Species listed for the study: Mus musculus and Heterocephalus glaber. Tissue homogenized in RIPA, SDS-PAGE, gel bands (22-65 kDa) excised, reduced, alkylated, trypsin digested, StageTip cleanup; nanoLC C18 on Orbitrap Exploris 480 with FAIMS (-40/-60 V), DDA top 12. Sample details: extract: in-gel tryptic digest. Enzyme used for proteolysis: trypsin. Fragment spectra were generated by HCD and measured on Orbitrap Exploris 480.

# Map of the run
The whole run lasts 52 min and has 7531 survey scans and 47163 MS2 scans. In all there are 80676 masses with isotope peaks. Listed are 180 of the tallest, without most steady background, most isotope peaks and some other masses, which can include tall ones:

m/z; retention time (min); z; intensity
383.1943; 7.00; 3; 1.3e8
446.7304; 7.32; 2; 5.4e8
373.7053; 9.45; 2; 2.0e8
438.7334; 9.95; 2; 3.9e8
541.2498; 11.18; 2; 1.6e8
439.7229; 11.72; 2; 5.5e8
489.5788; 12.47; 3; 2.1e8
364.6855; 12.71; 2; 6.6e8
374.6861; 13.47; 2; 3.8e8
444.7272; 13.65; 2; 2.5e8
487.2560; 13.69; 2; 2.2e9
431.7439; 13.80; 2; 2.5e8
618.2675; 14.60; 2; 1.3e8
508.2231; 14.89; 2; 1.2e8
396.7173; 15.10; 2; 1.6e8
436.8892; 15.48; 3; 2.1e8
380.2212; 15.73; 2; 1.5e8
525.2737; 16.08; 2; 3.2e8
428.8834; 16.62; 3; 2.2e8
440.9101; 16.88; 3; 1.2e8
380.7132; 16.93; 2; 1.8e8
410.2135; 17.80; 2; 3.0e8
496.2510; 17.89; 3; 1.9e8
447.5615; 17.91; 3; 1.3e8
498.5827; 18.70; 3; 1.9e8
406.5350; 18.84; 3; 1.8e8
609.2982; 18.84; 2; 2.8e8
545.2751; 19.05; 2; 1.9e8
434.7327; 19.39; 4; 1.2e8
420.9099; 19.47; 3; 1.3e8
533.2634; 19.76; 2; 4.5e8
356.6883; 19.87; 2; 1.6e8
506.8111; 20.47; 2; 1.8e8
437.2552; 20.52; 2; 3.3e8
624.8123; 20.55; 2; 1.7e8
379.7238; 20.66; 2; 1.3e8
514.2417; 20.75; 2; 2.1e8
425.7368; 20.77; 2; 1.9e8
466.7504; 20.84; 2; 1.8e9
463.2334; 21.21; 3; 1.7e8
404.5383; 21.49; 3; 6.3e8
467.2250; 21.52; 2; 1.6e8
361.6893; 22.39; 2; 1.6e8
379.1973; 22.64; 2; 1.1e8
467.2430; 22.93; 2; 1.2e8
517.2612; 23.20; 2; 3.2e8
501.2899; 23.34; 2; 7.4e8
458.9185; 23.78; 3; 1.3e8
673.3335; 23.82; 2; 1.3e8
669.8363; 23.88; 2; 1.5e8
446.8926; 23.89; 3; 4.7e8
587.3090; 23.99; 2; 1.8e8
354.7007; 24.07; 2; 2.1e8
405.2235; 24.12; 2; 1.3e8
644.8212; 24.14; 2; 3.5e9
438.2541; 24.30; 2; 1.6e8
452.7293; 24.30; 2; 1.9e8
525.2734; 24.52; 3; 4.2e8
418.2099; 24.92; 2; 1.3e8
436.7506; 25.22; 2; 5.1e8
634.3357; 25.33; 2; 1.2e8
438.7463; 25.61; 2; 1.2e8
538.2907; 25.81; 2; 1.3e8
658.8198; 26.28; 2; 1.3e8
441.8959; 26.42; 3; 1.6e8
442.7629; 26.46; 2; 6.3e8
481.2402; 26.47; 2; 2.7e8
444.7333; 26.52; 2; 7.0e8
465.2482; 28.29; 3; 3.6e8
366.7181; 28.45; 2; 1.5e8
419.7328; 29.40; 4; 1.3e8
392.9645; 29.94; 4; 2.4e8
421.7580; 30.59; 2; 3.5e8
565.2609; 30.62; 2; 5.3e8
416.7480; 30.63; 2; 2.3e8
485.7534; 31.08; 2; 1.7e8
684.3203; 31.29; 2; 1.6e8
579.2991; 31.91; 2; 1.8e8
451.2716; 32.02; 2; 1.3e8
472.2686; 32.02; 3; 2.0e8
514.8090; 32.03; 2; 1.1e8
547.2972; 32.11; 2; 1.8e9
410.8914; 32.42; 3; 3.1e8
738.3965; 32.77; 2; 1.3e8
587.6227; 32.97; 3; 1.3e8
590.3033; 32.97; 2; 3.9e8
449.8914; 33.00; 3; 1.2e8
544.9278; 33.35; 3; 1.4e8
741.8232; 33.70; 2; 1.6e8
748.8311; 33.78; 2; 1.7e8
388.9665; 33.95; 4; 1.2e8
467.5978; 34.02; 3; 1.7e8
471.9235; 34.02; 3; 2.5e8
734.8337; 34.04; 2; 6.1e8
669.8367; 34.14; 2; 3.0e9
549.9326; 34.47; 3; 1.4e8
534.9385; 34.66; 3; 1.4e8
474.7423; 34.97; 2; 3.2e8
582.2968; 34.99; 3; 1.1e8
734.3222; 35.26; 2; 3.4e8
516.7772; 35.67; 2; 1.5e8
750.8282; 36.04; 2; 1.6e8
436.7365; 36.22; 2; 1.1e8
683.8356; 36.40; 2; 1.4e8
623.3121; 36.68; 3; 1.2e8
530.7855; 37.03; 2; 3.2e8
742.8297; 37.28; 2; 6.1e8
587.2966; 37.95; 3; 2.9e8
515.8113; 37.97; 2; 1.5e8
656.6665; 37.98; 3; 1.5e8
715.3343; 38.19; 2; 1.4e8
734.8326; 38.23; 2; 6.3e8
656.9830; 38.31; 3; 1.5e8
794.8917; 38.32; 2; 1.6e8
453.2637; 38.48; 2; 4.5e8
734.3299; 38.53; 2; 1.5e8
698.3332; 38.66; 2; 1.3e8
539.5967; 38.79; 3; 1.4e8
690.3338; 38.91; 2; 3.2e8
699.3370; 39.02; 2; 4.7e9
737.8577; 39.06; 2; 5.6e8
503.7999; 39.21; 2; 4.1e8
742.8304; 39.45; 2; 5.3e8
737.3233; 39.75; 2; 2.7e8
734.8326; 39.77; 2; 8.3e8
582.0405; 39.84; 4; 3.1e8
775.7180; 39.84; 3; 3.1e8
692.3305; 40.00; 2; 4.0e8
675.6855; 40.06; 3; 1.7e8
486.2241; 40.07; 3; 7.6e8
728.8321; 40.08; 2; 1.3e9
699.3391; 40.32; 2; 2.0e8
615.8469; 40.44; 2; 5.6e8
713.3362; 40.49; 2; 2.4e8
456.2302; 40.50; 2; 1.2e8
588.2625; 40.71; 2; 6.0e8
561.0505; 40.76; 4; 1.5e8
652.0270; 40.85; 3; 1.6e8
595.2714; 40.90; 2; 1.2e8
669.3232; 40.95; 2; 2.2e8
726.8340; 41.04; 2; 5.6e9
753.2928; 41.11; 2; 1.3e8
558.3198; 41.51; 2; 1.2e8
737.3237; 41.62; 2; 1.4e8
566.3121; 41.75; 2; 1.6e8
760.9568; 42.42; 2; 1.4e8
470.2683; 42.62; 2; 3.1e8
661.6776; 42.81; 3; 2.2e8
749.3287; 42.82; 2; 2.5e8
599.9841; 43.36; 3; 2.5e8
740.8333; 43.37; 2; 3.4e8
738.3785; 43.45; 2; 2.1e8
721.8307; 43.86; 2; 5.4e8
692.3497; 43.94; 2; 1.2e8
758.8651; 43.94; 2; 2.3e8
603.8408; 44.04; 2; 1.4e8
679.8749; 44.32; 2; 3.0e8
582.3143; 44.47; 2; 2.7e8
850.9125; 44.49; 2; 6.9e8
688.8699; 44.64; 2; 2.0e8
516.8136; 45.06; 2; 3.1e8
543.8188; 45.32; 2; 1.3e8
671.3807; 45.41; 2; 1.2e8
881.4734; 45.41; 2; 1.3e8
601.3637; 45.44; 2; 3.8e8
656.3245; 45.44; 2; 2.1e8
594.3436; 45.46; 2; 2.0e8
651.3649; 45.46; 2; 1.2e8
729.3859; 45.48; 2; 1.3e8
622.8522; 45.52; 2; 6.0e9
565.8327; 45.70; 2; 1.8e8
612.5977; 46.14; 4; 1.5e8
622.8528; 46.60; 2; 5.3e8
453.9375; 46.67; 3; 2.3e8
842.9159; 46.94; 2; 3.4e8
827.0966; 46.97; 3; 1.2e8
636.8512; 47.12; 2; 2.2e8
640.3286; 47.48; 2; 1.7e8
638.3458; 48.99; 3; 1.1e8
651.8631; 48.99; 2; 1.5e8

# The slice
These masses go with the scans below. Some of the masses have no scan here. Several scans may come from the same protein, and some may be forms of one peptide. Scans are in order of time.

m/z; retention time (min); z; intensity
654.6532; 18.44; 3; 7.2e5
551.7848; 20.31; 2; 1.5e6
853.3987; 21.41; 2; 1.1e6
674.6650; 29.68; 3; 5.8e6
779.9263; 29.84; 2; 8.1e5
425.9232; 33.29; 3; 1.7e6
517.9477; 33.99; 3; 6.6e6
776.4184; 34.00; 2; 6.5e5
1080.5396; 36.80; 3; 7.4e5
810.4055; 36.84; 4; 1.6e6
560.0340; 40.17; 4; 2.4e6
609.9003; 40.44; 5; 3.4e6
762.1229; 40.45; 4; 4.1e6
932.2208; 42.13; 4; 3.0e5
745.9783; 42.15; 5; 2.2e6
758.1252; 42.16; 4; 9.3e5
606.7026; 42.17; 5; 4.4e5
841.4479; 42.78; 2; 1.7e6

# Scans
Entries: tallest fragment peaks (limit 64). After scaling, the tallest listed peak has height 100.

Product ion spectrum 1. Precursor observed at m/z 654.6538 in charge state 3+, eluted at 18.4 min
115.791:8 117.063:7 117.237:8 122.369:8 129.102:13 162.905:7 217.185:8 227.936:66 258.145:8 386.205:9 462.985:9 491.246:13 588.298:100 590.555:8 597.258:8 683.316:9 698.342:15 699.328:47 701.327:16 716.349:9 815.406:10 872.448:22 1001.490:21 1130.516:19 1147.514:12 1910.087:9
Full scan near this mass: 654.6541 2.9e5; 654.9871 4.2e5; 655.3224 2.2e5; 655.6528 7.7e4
Interpretation: QKSNSSSLEEGVQPSEQK (confidence 90%)
Source protein: GrpE protein homolog (Grpel1, G5B2Z9, Heterocephalus glaber)
Interpreted peaks: 129.102 y1-H2O, 258.145 y2-NH3, 386.205 y3-H2O, 491.246 y4, 588.298 y5, 698.342 y6-H2O, 699.328 y6-NH3, 701.327 b7-H2O, 716.349 y6, 872.448 y8, 1001.490 y9, 1130.516 y10, 1147.514 b11

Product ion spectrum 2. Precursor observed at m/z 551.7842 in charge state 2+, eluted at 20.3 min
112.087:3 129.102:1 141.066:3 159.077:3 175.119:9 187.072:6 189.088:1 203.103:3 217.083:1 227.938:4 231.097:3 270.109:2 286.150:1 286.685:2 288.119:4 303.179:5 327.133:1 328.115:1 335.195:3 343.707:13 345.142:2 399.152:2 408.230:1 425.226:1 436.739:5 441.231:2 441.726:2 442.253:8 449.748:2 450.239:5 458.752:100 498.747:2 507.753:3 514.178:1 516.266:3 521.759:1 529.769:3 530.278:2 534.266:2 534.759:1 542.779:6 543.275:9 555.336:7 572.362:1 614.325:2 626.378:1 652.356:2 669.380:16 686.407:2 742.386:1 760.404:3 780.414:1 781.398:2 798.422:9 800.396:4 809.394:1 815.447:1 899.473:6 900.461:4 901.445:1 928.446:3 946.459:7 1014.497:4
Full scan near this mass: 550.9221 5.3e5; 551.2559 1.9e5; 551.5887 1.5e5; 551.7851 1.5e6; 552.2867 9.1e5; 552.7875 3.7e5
Interpretation: ADTENLRQR (confidence 99%)
Source protein: GrpE protein homolog (Grpel1, G5B2Z9, Heterocephalus glaber)
Interpreted peaks: 112.087 imm(R-NH3), 159.077 a2, 175.119 y1, 187.072 b2, 189.088 internal DT-CO, 203.103 internal TE-CO, 217.083 internal DT, 231.097 internal TE, 270.109 b3-H2O, 286.150 y2-NH3, 286.685 y4++, 288.119 b3, 303.179 y2, 327.133 internal TEN-H2O, 335.195 y5-NH3++, 343.707 y5++, 345.142 internal TEN, 399.152 b4-H2O, 408.230 y6++, 442.253 y3-NH3, 449.748 y7-H2O++, 450.239 y7-NH3++, 458.752 y7++, 507.753 y8-NH3++, 514.178 b5-NH3, 516.266 y8++, 542.779 prec-H2O++, 543.275 prec-NH3++, 555.336 y4-NH3, 572.362 y4, 669.380 y5-NH3, 686.407 y5, 798.422 y6-NH3, 800.396 b7, 815.447 y6, 899.473 y7-NH3, 900.461 a8, 928.446 b8, 1014.497 y8-NH3

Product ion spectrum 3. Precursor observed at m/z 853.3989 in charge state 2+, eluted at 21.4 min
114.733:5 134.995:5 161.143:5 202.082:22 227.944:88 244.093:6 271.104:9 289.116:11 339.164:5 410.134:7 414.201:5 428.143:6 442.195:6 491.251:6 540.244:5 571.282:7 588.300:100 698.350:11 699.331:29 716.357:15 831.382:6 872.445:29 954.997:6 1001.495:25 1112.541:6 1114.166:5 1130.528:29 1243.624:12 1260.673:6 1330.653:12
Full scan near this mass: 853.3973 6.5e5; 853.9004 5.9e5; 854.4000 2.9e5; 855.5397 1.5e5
Against scan 1, this peptide measures about 256.16 Da lighter. Recurring here: that scan's y4, y5, y6, y8, y9 and y10.
Interpretation: SNSSSLEEGVQPSEQK (confidence 99%)
Source protein: GrpE protein homolog (Grpel1, G5B2Z9, Heterocephalus glaber)
Interpreted peaks: 202.082 b2, 271.104 b3-H2O, 289.116 b3, 414.201 internal EGVQ, 442.195 internal QPSE, 491.251 y4, 571.282 y5-NH3, 588.300 y5, 698.350 y6-H2O, 699.331 y6-NH3, 716.357 y6, 872.445 y8, 1001.495 y9, 1112.541 y10-H2O, 1130.528 y10, 1243.624 y11, 1330.653 y12

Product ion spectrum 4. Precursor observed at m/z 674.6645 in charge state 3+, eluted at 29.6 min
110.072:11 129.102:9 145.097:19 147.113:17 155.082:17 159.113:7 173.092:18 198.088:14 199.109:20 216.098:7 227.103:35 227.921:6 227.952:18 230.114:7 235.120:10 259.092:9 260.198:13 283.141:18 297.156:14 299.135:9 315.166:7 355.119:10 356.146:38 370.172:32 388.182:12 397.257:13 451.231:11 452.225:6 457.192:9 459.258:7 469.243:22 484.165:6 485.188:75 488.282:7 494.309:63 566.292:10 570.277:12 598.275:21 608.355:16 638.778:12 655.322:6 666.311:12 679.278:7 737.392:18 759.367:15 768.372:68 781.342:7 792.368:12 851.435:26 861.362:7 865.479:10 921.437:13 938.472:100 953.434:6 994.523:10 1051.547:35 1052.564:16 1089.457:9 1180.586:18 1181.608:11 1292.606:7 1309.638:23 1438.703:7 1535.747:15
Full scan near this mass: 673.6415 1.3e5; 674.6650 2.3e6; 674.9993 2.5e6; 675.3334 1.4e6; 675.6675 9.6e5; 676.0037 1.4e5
Interpretation: ATQSVPEEEISNENPHLK (confidence 99%)
Source protein: GrpE protein homolog (Grpel1, G5B2Z9, Heterocephalus glaber)
Interpreted peaks: 110.072 imm(H), 129.102 y1-H2O, 145.097 a2, 147.113 y1, 155.082 b2-H2O, 173.092 b2, 198.088 internal QS-H2O, 199.109 internal PE-CO, 216.098 internal QS, 227.103 internal PE, 230.114 internal TQ, 235.120 internal PH, 259.092 internal EE, 260.198 y2, 283.141 b3-H2O, 297.156 internal QSV-H2O, 315.166 internal QSV, 356.146 internal PEE, 370.172 b4-H2O, 388.182 b4, 397.257 y3, 469.243 b5-H2O, 485.188 internal PEEE, 494.309 y4, 566.292 b6-H2O, 598.275 internal PEEEI, 608.355 y5, 655.322 y11++, 737.392 y6, 759.367 y13-H2O++, 768.372 y13++, 851.435 y7, 921.437 y8-NH3, 938.472 y8, 953.434 b9-H2O, 1051.547 y9, 1180.586 y10, 1292.606 y11-NH3, 1309.638 y11, 1535.747 y13

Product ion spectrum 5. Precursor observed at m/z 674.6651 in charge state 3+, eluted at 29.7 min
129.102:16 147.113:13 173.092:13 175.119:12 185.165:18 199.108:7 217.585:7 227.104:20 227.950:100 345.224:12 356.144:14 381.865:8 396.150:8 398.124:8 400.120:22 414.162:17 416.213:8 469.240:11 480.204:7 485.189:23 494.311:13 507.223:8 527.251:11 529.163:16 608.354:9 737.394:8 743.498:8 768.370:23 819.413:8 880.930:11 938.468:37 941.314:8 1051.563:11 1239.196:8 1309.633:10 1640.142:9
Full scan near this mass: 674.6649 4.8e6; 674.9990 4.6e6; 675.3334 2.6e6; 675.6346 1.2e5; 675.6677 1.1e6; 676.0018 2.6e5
Same precursor as scan 4 and at about the same time. Shared peaks include scan 4's y1, y4, y5, y6, y8, y9, y11 and y13++.
Interpretation: ATQSVPEEEISNENPHLK (confidence 99%)
Source protein: GrpE protein homolog (Grpel1, G5B2Z9, Heterocephalus glaber)
Interpreted peaks: 129.102 y1-H2O, 147.113 y1, 173.092 b2, 356.144 internal PEE, 416.213 internal TQSV, 469.240 b5-H2O, 485.189 internal PEEE, 494.311 y4, 608.354 y5, 737.394 y6, 768.370 y13++, 938.468 y8, 1051.563 y9, 1309.633 y11

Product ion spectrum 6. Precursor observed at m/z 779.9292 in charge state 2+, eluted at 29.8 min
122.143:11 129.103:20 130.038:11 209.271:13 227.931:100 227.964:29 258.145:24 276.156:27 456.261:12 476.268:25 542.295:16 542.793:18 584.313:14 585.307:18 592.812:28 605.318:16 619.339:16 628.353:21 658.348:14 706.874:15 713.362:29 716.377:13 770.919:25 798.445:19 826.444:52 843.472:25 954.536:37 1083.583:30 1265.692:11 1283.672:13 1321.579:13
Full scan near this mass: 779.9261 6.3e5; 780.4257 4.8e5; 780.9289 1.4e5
Interpretation: GRLEEQLKETVEK (confidence 99%)
Source protein: GrpE protein homolog (Grpel1, G5B2Z9, Heterocephalus glaber)
Interpreted peaks: 129.103 y1-H2O, 258.145 y2-H2O, 276.156 y2, 456.261 b4, 476.268 y4, 542.295 b9++, 542.793 b9++ isotope, 584.313 b10-NH3++, 585.307 b5, 592.812 b10++, 605.318 y5, 706.874 b12++, 713.362 b6, 716.377 y6-NH3, 770.919 prec-H2O++, 798.445 a7, 826.444 b7, 954.536 b8, 1083.583 b9, 1265.692 b11-H2O, 1283.672 b11

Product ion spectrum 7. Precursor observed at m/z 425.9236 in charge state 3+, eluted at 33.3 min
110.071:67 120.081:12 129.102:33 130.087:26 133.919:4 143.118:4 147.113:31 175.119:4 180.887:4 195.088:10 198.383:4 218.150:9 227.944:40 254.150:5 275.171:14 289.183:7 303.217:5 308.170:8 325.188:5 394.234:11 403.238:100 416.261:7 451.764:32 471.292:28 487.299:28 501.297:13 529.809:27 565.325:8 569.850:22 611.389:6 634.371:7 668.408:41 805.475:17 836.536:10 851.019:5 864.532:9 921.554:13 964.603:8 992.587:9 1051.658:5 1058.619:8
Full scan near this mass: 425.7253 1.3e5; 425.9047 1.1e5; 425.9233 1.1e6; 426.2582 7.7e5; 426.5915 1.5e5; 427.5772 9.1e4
Interpretation: HGLLRLDPVGAK (confidence 99%)
Source protein: GrpE protein homolog (Grpel1, G5B2Z9, Heterocephalus glaber)
Interpreted peaks: 110.071 imm(H), 129.102 y1-H2O, 130.087 y1-NH3, 147.113 y1, 195.088 b2, 218.150 y2, 254.150 internal PVG, 275.171 y3, 289.183 b5++, 308.170 b3, 325.188 internal PVGA, 394.234 b7-H2O++, 403.238 b7++, 451.764 b8++, 471.292 y5, 501.297 b9++, 529.809 b10++, 565.325 b11++, 569.850 y11++, 805.475 b7, 1058.619 b10

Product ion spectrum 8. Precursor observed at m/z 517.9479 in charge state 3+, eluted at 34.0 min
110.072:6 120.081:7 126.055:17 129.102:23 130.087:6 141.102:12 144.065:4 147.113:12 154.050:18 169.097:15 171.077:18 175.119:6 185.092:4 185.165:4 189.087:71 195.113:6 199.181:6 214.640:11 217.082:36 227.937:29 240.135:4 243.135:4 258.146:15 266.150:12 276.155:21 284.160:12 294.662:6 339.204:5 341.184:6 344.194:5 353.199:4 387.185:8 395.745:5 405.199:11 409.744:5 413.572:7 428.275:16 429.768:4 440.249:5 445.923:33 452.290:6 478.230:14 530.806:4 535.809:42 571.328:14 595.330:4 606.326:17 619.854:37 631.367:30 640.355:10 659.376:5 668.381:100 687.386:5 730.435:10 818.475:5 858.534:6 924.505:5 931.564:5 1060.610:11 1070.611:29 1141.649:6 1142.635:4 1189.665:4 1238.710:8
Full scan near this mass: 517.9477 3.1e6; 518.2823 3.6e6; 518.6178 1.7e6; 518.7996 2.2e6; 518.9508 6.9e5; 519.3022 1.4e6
Interpretation: SEPPAPDKVLLEEK (confidence 99%)
Source protein: GrpE protein homolog (Grpel1, G5B2Z9, Heterocephalus glaber)
Interpreted peaks: 129.102 y1-H2O, 130.087 y1-NH3, 141.102 internal PA-CO, 147.113 y1, 169.097 internal PA, 189.087 a2, 195.113 internal PP, 217.082 b2, 243.135 internal LE, 258.146 y2-H2O, 266.150 internal PPA, 276.155 y2, 341.184 internal PDK, 387.185 y3-H2O, 405.199 y3, 413.572 y11+++, 429.768 y7++, 440.249 internal PDKV, 445.923 y12+++, 478.230 internal PPAPD, 535.809 y9++, 571.328 y10++, 606.326 internal PPAPDK, 619.854 y11++, 631.367 y5, 659.376 y12-H2O++, 668.381 y12++, 730.435 y6, 858.534 y7, 1070.611 y9, 1141.649 y10, 1238.710 y11

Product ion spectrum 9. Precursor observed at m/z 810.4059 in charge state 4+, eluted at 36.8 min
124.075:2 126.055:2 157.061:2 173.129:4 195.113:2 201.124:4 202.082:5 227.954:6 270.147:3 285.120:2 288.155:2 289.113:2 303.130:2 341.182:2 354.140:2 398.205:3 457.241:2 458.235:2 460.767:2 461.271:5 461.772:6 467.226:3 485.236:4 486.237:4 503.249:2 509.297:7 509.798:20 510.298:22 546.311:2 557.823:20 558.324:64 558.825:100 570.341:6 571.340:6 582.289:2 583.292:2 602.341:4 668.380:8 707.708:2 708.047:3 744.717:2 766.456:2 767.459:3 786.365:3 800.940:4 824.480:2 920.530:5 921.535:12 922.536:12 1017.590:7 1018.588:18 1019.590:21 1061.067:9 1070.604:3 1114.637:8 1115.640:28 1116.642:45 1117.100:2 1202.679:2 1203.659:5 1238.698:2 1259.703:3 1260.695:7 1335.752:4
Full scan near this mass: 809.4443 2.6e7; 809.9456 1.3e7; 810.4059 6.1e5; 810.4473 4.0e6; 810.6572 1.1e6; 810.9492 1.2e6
Against scan 8, this peptide measures about 1686.77 Da heavier. Recurring here: scan 8's y9, y11 and y12++.
Interpretation: SNSSSLEEGVQPSEQKSEPPAPDKVLLEEK (confidence 60%)
Source protein: GrpE protein homolog (Grpel1, G5B2Z9, Heterocephalus glaber), if the peptide is right
Interpreted peaks: 202.082 b2, 289.113 b3, 668.380 y12++, 707.708 y19+++, 708.047 y19+++ isotope, 1061.067 y19++, 1070.604 y9, 1238.698 y11, 1335.752 y12
Apparently also in the isolation window: SLSAGSPPPGPVPAGGLR/2 at m/z 808.94, with 201.124 b2, 288.155 b3, 503.249 b6, 766.456 y8, 920.530 y10, 1017.590 y11, 1114.637 y12

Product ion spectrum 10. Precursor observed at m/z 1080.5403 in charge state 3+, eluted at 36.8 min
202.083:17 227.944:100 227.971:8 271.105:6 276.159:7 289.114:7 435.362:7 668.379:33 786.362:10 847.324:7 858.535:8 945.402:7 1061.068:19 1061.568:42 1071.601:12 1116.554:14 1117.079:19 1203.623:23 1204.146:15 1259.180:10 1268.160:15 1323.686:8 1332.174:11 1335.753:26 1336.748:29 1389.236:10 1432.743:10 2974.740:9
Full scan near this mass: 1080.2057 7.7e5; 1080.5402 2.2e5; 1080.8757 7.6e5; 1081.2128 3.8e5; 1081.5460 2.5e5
Interpretation: SNSSSLEEGVQPSEQKSEPPAPDKVLLEEK selected as M+1 (confidence 50%)
Source protein: GrpE protein homolog (Grpel1, G5B2Z9, Heterocephalus glaber), if the peptide is right
Interpreted peaks: 202.083 b2, 271.105 b3-H2O, 276.159 y2, 289.114 b3, 668.379 y12++, 858.535 y7, 1061.068 y19++, 1061.568 y19++ isotope, 1116.554 y20-NH3++, 1323.686 y24-NH3++, 1332.174 y24++, 1335.753 y12, 1336.748 y12 isotope

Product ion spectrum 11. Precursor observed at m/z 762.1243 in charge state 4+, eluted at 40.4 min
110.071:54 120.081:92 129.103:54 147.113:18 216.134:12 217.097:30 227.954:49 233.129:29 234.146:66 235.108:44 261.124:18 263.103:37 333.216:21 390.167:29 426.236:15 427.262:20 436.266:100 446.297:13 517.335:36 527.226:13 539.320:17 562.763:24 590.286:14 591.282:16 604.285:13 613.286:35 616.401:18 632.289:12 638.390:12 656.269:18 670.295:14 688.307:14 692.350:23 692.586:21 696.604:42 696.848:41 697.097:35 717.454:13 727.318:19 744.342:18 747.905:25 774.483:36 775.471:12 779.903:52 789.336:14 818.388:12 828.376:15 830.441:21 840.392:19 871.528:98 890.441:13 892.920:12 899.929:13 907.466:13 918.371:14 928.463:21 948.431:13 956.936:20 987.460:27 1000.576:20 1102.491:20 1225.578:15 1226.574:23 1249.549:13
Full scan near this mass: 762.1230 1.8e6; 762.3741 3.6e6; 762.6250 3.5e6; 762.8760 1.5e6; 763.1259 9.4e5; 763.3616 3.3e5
Interpretation: FDPYEHEALFHTPM(+15.99)EGKEPGTVALVSK (confidence 99%)
Source protein: GrpE protein homolog (Grpel1, G5B2Z9, Heterocephalus glaber)
Interpreted peaks: 110.071 imm(H), 120.081 imm(F), 129.103 y1-H2O, 147.113 y1, 216.134 y2-H2O, 233.129 internal PY-CO, 234.146 y2, 235.108 a2, 261.124 internal PY, 263.103 b2, 333.216 y3, 390.167 internal PYE, 426.236 internal PGTVA, 427.262 y9-H2O++, 436.266 y9++, 446.297 y4, 517.335 y5, 527.226 internal PYEH, 539.320 internal PGTVAL, 616.401 y6, 656.269 internal PYEHE, 696.604 y25++++, 717.454 y7, 744.342 b12++, 774.483 y8, 779.903 y15++, 830.441 y16++, 871.528 y9, 890.441 y17-NH3++, 918.371 b7, 928.463 y25+++, 1000.576 y10, 1102.491 b9, 1249.549 b10

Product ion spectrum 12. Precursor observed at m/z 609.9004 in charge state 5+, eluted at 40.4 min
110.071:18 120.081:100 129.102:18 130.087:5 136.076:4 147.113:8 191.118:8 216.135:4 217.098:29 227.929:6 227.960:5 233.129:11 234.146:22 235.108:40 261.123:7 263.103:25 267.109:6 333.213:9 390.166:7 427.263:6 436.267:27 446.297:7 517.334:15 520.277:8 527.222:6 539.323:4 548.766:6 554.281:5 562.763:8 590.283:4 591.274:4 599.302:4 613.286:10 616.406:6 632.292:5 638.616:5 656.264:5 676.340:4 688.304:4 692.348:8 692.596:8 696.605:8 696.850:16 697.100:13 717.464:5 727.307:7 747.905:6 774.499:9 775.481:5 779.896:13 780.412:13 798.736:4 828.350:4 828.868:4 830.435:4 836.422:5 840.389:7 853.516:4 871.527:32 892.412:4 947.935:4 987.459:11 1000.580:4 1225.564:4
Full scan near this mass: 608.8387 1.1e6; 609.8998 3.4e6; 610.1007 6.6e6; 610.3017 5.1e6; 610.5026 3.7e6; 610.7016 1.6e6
The same neutral mass as scan 11, at another charge and at about the same time. Recurring here: scan 11's y3, y4, y5, y6, y9, y9++, y10 and y16++.
Interpretation: FDPYEHEALFHTPM(+15.99)EGKEPGTVALVSK (confidence 99%)
Source protein: GrpE protein homolog (Grpel1, G5B2Z9, Heterocephalus glaber)
Interpreted peaks: 110.071 imm(H), 120.081 imm(F), 129.102 y1-H2O, 130.087 y1-NH3, 136.076 imm(Y), 147.113 y1, 216.135 y2-H2O, 233.129 internal PY-CO, 234.146 y2, 235.108 a2, 261.123 internal PY, 263.103 b2, 267.109 internal EH, 333.213 y3, 390.166 internal PYE, 427.263 y9-H2O++, 436.267 y9++, 446.297 y4, 517.334 y5, 520.277 y15+++, 527.222 internal PYEH, 539.323 internal PGTVAL, 616.406 y6, 656.264 internal PYEHE, 727.307 internal PYEHEA, 798.736 y22+++, 830.435 y16++, 853.516 y9-H2O, 871.527 y9, 1000.580 y10

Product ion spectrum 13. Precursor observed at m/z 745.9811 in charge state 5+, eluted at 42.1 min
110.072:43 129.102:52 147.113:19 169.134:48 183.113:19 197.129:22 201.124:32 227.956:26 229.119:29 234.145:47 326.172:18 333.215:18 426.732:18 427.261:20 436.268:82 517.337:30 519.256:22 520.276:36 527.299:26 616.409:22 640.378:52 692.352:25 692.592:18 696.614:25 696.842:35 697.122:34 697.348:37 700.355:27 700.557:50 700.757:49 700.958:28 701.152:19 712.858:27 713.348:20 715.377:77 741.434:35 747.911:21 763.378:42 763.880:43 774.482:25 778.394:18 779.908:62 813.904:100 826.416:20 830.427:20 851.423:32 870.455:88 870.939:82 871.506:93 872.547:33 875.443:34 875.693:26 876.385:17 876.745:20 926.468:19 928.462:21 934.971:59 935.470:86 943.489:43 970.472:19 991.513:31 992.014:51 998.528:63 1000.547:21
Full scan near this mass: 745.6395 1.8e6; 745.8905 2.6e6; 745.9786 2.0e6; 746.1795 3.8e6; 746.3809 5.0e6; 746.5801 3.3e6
Relative to scan 11, the neutral mass is about 680.40 Da heavier. Recurring here: scan 11's y3, y5, y6, y8, y9++, y15++, y16++ and y25+++. Moved by the same mass: that scan's b2 to 943.489 (b9 here).
Interpretation: LDPVGAKFDPYEHEALFHTPM(+15.99)EGKEPGTVALVSK (confidence 90%)
Source protein: GrpE protein homolog (Grpel1, G5B2Z9, Heterocephalus glaber)
Interpreted peaks: 110.072 imm(H), 129.102 y1-H2O, 147.113 y1, 201.124 a2, 229.119 b2, 234.145 y2, 326.172 b3, 333.215 y3, 427.261 y9-H2O++, 436.268 y9++, 517.337 y5, 520.276 y15+++, 616.409 y6, 700.355 y32^5, 700.557 y32^5 isotope, 700.757 y32^5 2nd isotope, 700.958 y32^5 3rd isotope, 747.911 y15-CH4SO++, 774.482 y8, 779.908 y15++, 830.427 y16++, 926.468 b9-NH3, 928.462 y25+++, 943.489 b9

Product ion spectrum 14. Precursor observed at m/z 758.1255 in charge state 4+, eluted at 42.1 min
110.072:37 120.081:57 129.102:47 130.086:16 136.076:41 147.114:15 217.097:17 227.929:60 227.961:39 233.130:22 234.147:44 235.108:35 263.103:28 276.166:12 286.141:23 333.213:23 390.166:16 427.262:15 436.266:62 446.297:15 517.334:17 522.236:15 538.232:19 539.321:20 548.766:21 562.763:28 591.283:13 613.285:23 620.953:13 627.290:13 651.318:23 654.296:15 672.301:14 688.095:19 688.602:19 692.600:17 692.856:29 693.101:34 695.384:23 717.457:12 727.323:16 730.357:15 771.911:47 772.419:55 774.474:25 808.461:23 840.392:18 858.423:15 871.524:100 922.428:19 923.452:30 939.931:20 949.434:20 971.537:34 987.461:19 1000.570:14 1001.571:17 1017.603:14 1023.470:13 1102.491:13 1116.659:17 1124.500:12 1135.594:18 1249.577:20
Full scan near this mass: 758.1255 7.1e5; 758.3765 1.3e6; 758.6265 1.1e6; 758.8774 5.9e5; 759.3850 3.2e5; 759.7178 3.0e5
Compared with scan 12, this peptide measures about 15.99 Da lighter. The peaks in common include that scan's y1, y2, y3, y4, y5, y9, y9++ and y10.
Interpretation: FDPYEHEALFHTPMEGKEPGTVALVSK (confidence 99%)
Source protein: GrpE protein homolog (Grpel1, G5B2Z9, Heterocephalus glaber)
Interpreted peaks: 110.072 imm(H), 120.081 imm(F), 129.102 y1-H2O, 130.086 y1-NH3, 136.076 imm(Y), 147.114 y1, 234.147 y2, 235.108 a2, 263.103 b2, 333.213 y3, 390.166 internal PYE, 427.262 y9-H2O++, 436.266 y9++, 446.297 y4, 517.334 y5, 539.321 internal PGTVAL, 672.301 internal PMEGKE, 692.600 y25++++, 692.856 y25++++ isotope, 693.101 y25++++ 2nd isotope, 717.457 y7, 771.911 y15++, 772.419 y15++ isotope, 774.474 y8, 871.524 y9, 1000.570 y10, 1001.571 y10 isotope, 1102.491 b9, 1249.577 b10
Apparently also in the isolation window: GVLRPGDIYYNTGDVLTM(+15.99)DR/3 at m/z 757.71, with 538.232 y4, 651.318 y5, 695.384 b7, 922.428 y8, 971.537 b9

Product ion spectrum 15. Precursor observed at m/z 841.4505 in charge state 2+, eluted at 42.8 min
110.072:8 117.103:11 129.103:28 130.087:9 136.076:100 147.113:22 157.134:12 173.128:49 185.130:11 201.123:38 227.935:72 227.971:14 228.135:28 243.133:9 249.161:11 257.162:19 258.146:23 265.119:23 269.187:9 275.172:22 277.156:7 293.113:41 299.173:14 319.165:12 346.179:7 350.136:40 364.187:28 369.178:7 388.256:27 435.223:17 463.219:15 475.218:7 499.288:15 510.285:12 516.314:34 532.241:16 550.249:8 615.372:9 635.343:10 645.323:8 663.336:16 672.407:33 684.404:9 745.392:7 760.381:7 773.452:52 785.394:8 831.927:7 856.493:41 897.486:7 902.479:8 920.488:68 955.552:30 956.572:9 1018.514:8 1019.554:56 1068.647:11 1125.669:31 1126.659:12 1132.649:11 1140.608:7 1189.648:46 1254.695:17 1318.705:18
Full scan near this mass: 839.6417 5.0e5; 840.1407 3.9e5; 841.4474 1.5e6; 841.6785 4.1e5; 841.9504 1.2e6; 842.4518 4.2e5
Interpretation: SLYEGLVM(+15.99)TGVQIQK (confidence 99%)
Source protein: GrpE protein homolog (Grpel1, G5B2Z9, Heterocephalus glaber)
Interpreted peaks: 129.103 y1-H2O, 130.087 y1-NH3, 136.076 imm(Y), 147.113 y1, 173.128 a2, 201.123 b2, 228.135 internal VQ, 249.161 internal LY-CO, 257.162 y2-H2O, 258.146 y2-NH3, 265.119 internal YE-CO, 275.172 y2, 277.156 internal LY, 293.113 internal YE, 346.179 b3-H2O, 350.136 internal YEG, 364.187 b3, 388.256 y3, 463.219 internal LYEG, 475.218 b4-H2O, 499.288 y4-NH3, 510.285 y9++, 516.314 y4, 532.241 b5-H2O, 550.249 b5, 635.343 a6, 645.323 b6-H2O, 663.336 b6, 672.407 y6, 773.452 y7, 856.493 y8-CH4SO, 902.479 y8-H2O, 920.488 y8, 955.552 y9-CH4SO, 1019.554 y9, 1068.647 y10-CH4SO, 1125.669 y11-CH4SO, 1132.649 y10, 1318.705 y12

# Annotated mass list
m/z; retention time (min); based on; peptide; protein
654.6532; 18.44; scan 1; QKSNSSSLEEGVQPSEQK; Grpel1
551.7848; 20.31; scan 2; ADTENLRQR; Grpel1
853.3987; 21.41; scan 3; SNSSSLEEGVQPSEQK; Grpel1
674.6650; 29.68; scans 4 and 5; ATQSVPEEEISNENPHLK; Grpel1
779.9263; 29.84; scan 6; GRLEEQLKETVEK; Grpel1
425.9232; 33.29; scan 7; HGLLRLDPVGAK; Grpel1
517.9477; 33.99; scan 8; SEPPAPDKVLLEEK; Grpel1
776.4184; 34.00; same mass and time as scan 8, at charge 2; SEPPAPDKVLLEEK; Grpel1
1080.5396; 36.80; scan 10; SNSSSLEEGVQPSEQKSEPPAPDKVLLEEK selected as M+1 (uncertain); Grpel1, if the peptide is right
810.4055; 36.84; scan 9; SNSSSLEEGVQPSEQKSEPPAPDKVLLEEK (uncertain); Grpel1, if the peptide is right
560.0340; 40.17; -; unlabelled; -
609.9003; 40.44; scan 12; FDPYEHEALFHTPM(+15.99)EGKEPGTVALVSK; Grpel1
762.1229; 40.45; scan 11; FDPYEHEALFHTPM(+15.99)EGKEPGTVALVSK; Grpel1
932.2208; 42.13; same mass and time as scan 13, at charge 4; LDPVGAKFDPYEHEALFHTPM(+15.99)EGKEPGTVALVSK; Grpel1
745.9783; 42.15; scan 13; LDPVGAKFDPYEHEALFHTPM(+15.99)EGKEPGTVALVSK; Grpel1
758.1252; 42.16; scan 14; FDPYEHEALFHTPMEGKEPGTVALVSK; Grpel1
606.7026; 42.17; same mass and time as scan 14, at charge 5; FDPYEHEALFHTPMEGKEPGTVALVSK; Grpel1
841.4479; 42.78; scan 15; SLYEGLVM(+15.99)TGVQIQK; Grpel1

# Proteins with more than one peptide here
- Scans 1, 2, 3, 4, 5, 6, 7, 8, 11, 12, 13, 14 and 15: 10 peptides of GrpE protein homolog (Grpel1, G5B2Z9, Heterocephalus glaber). These scans cover residues 46-90, 96-104, 134-166 and 171-209 of its 230 residues. Scans 9 and 10 may belong here too.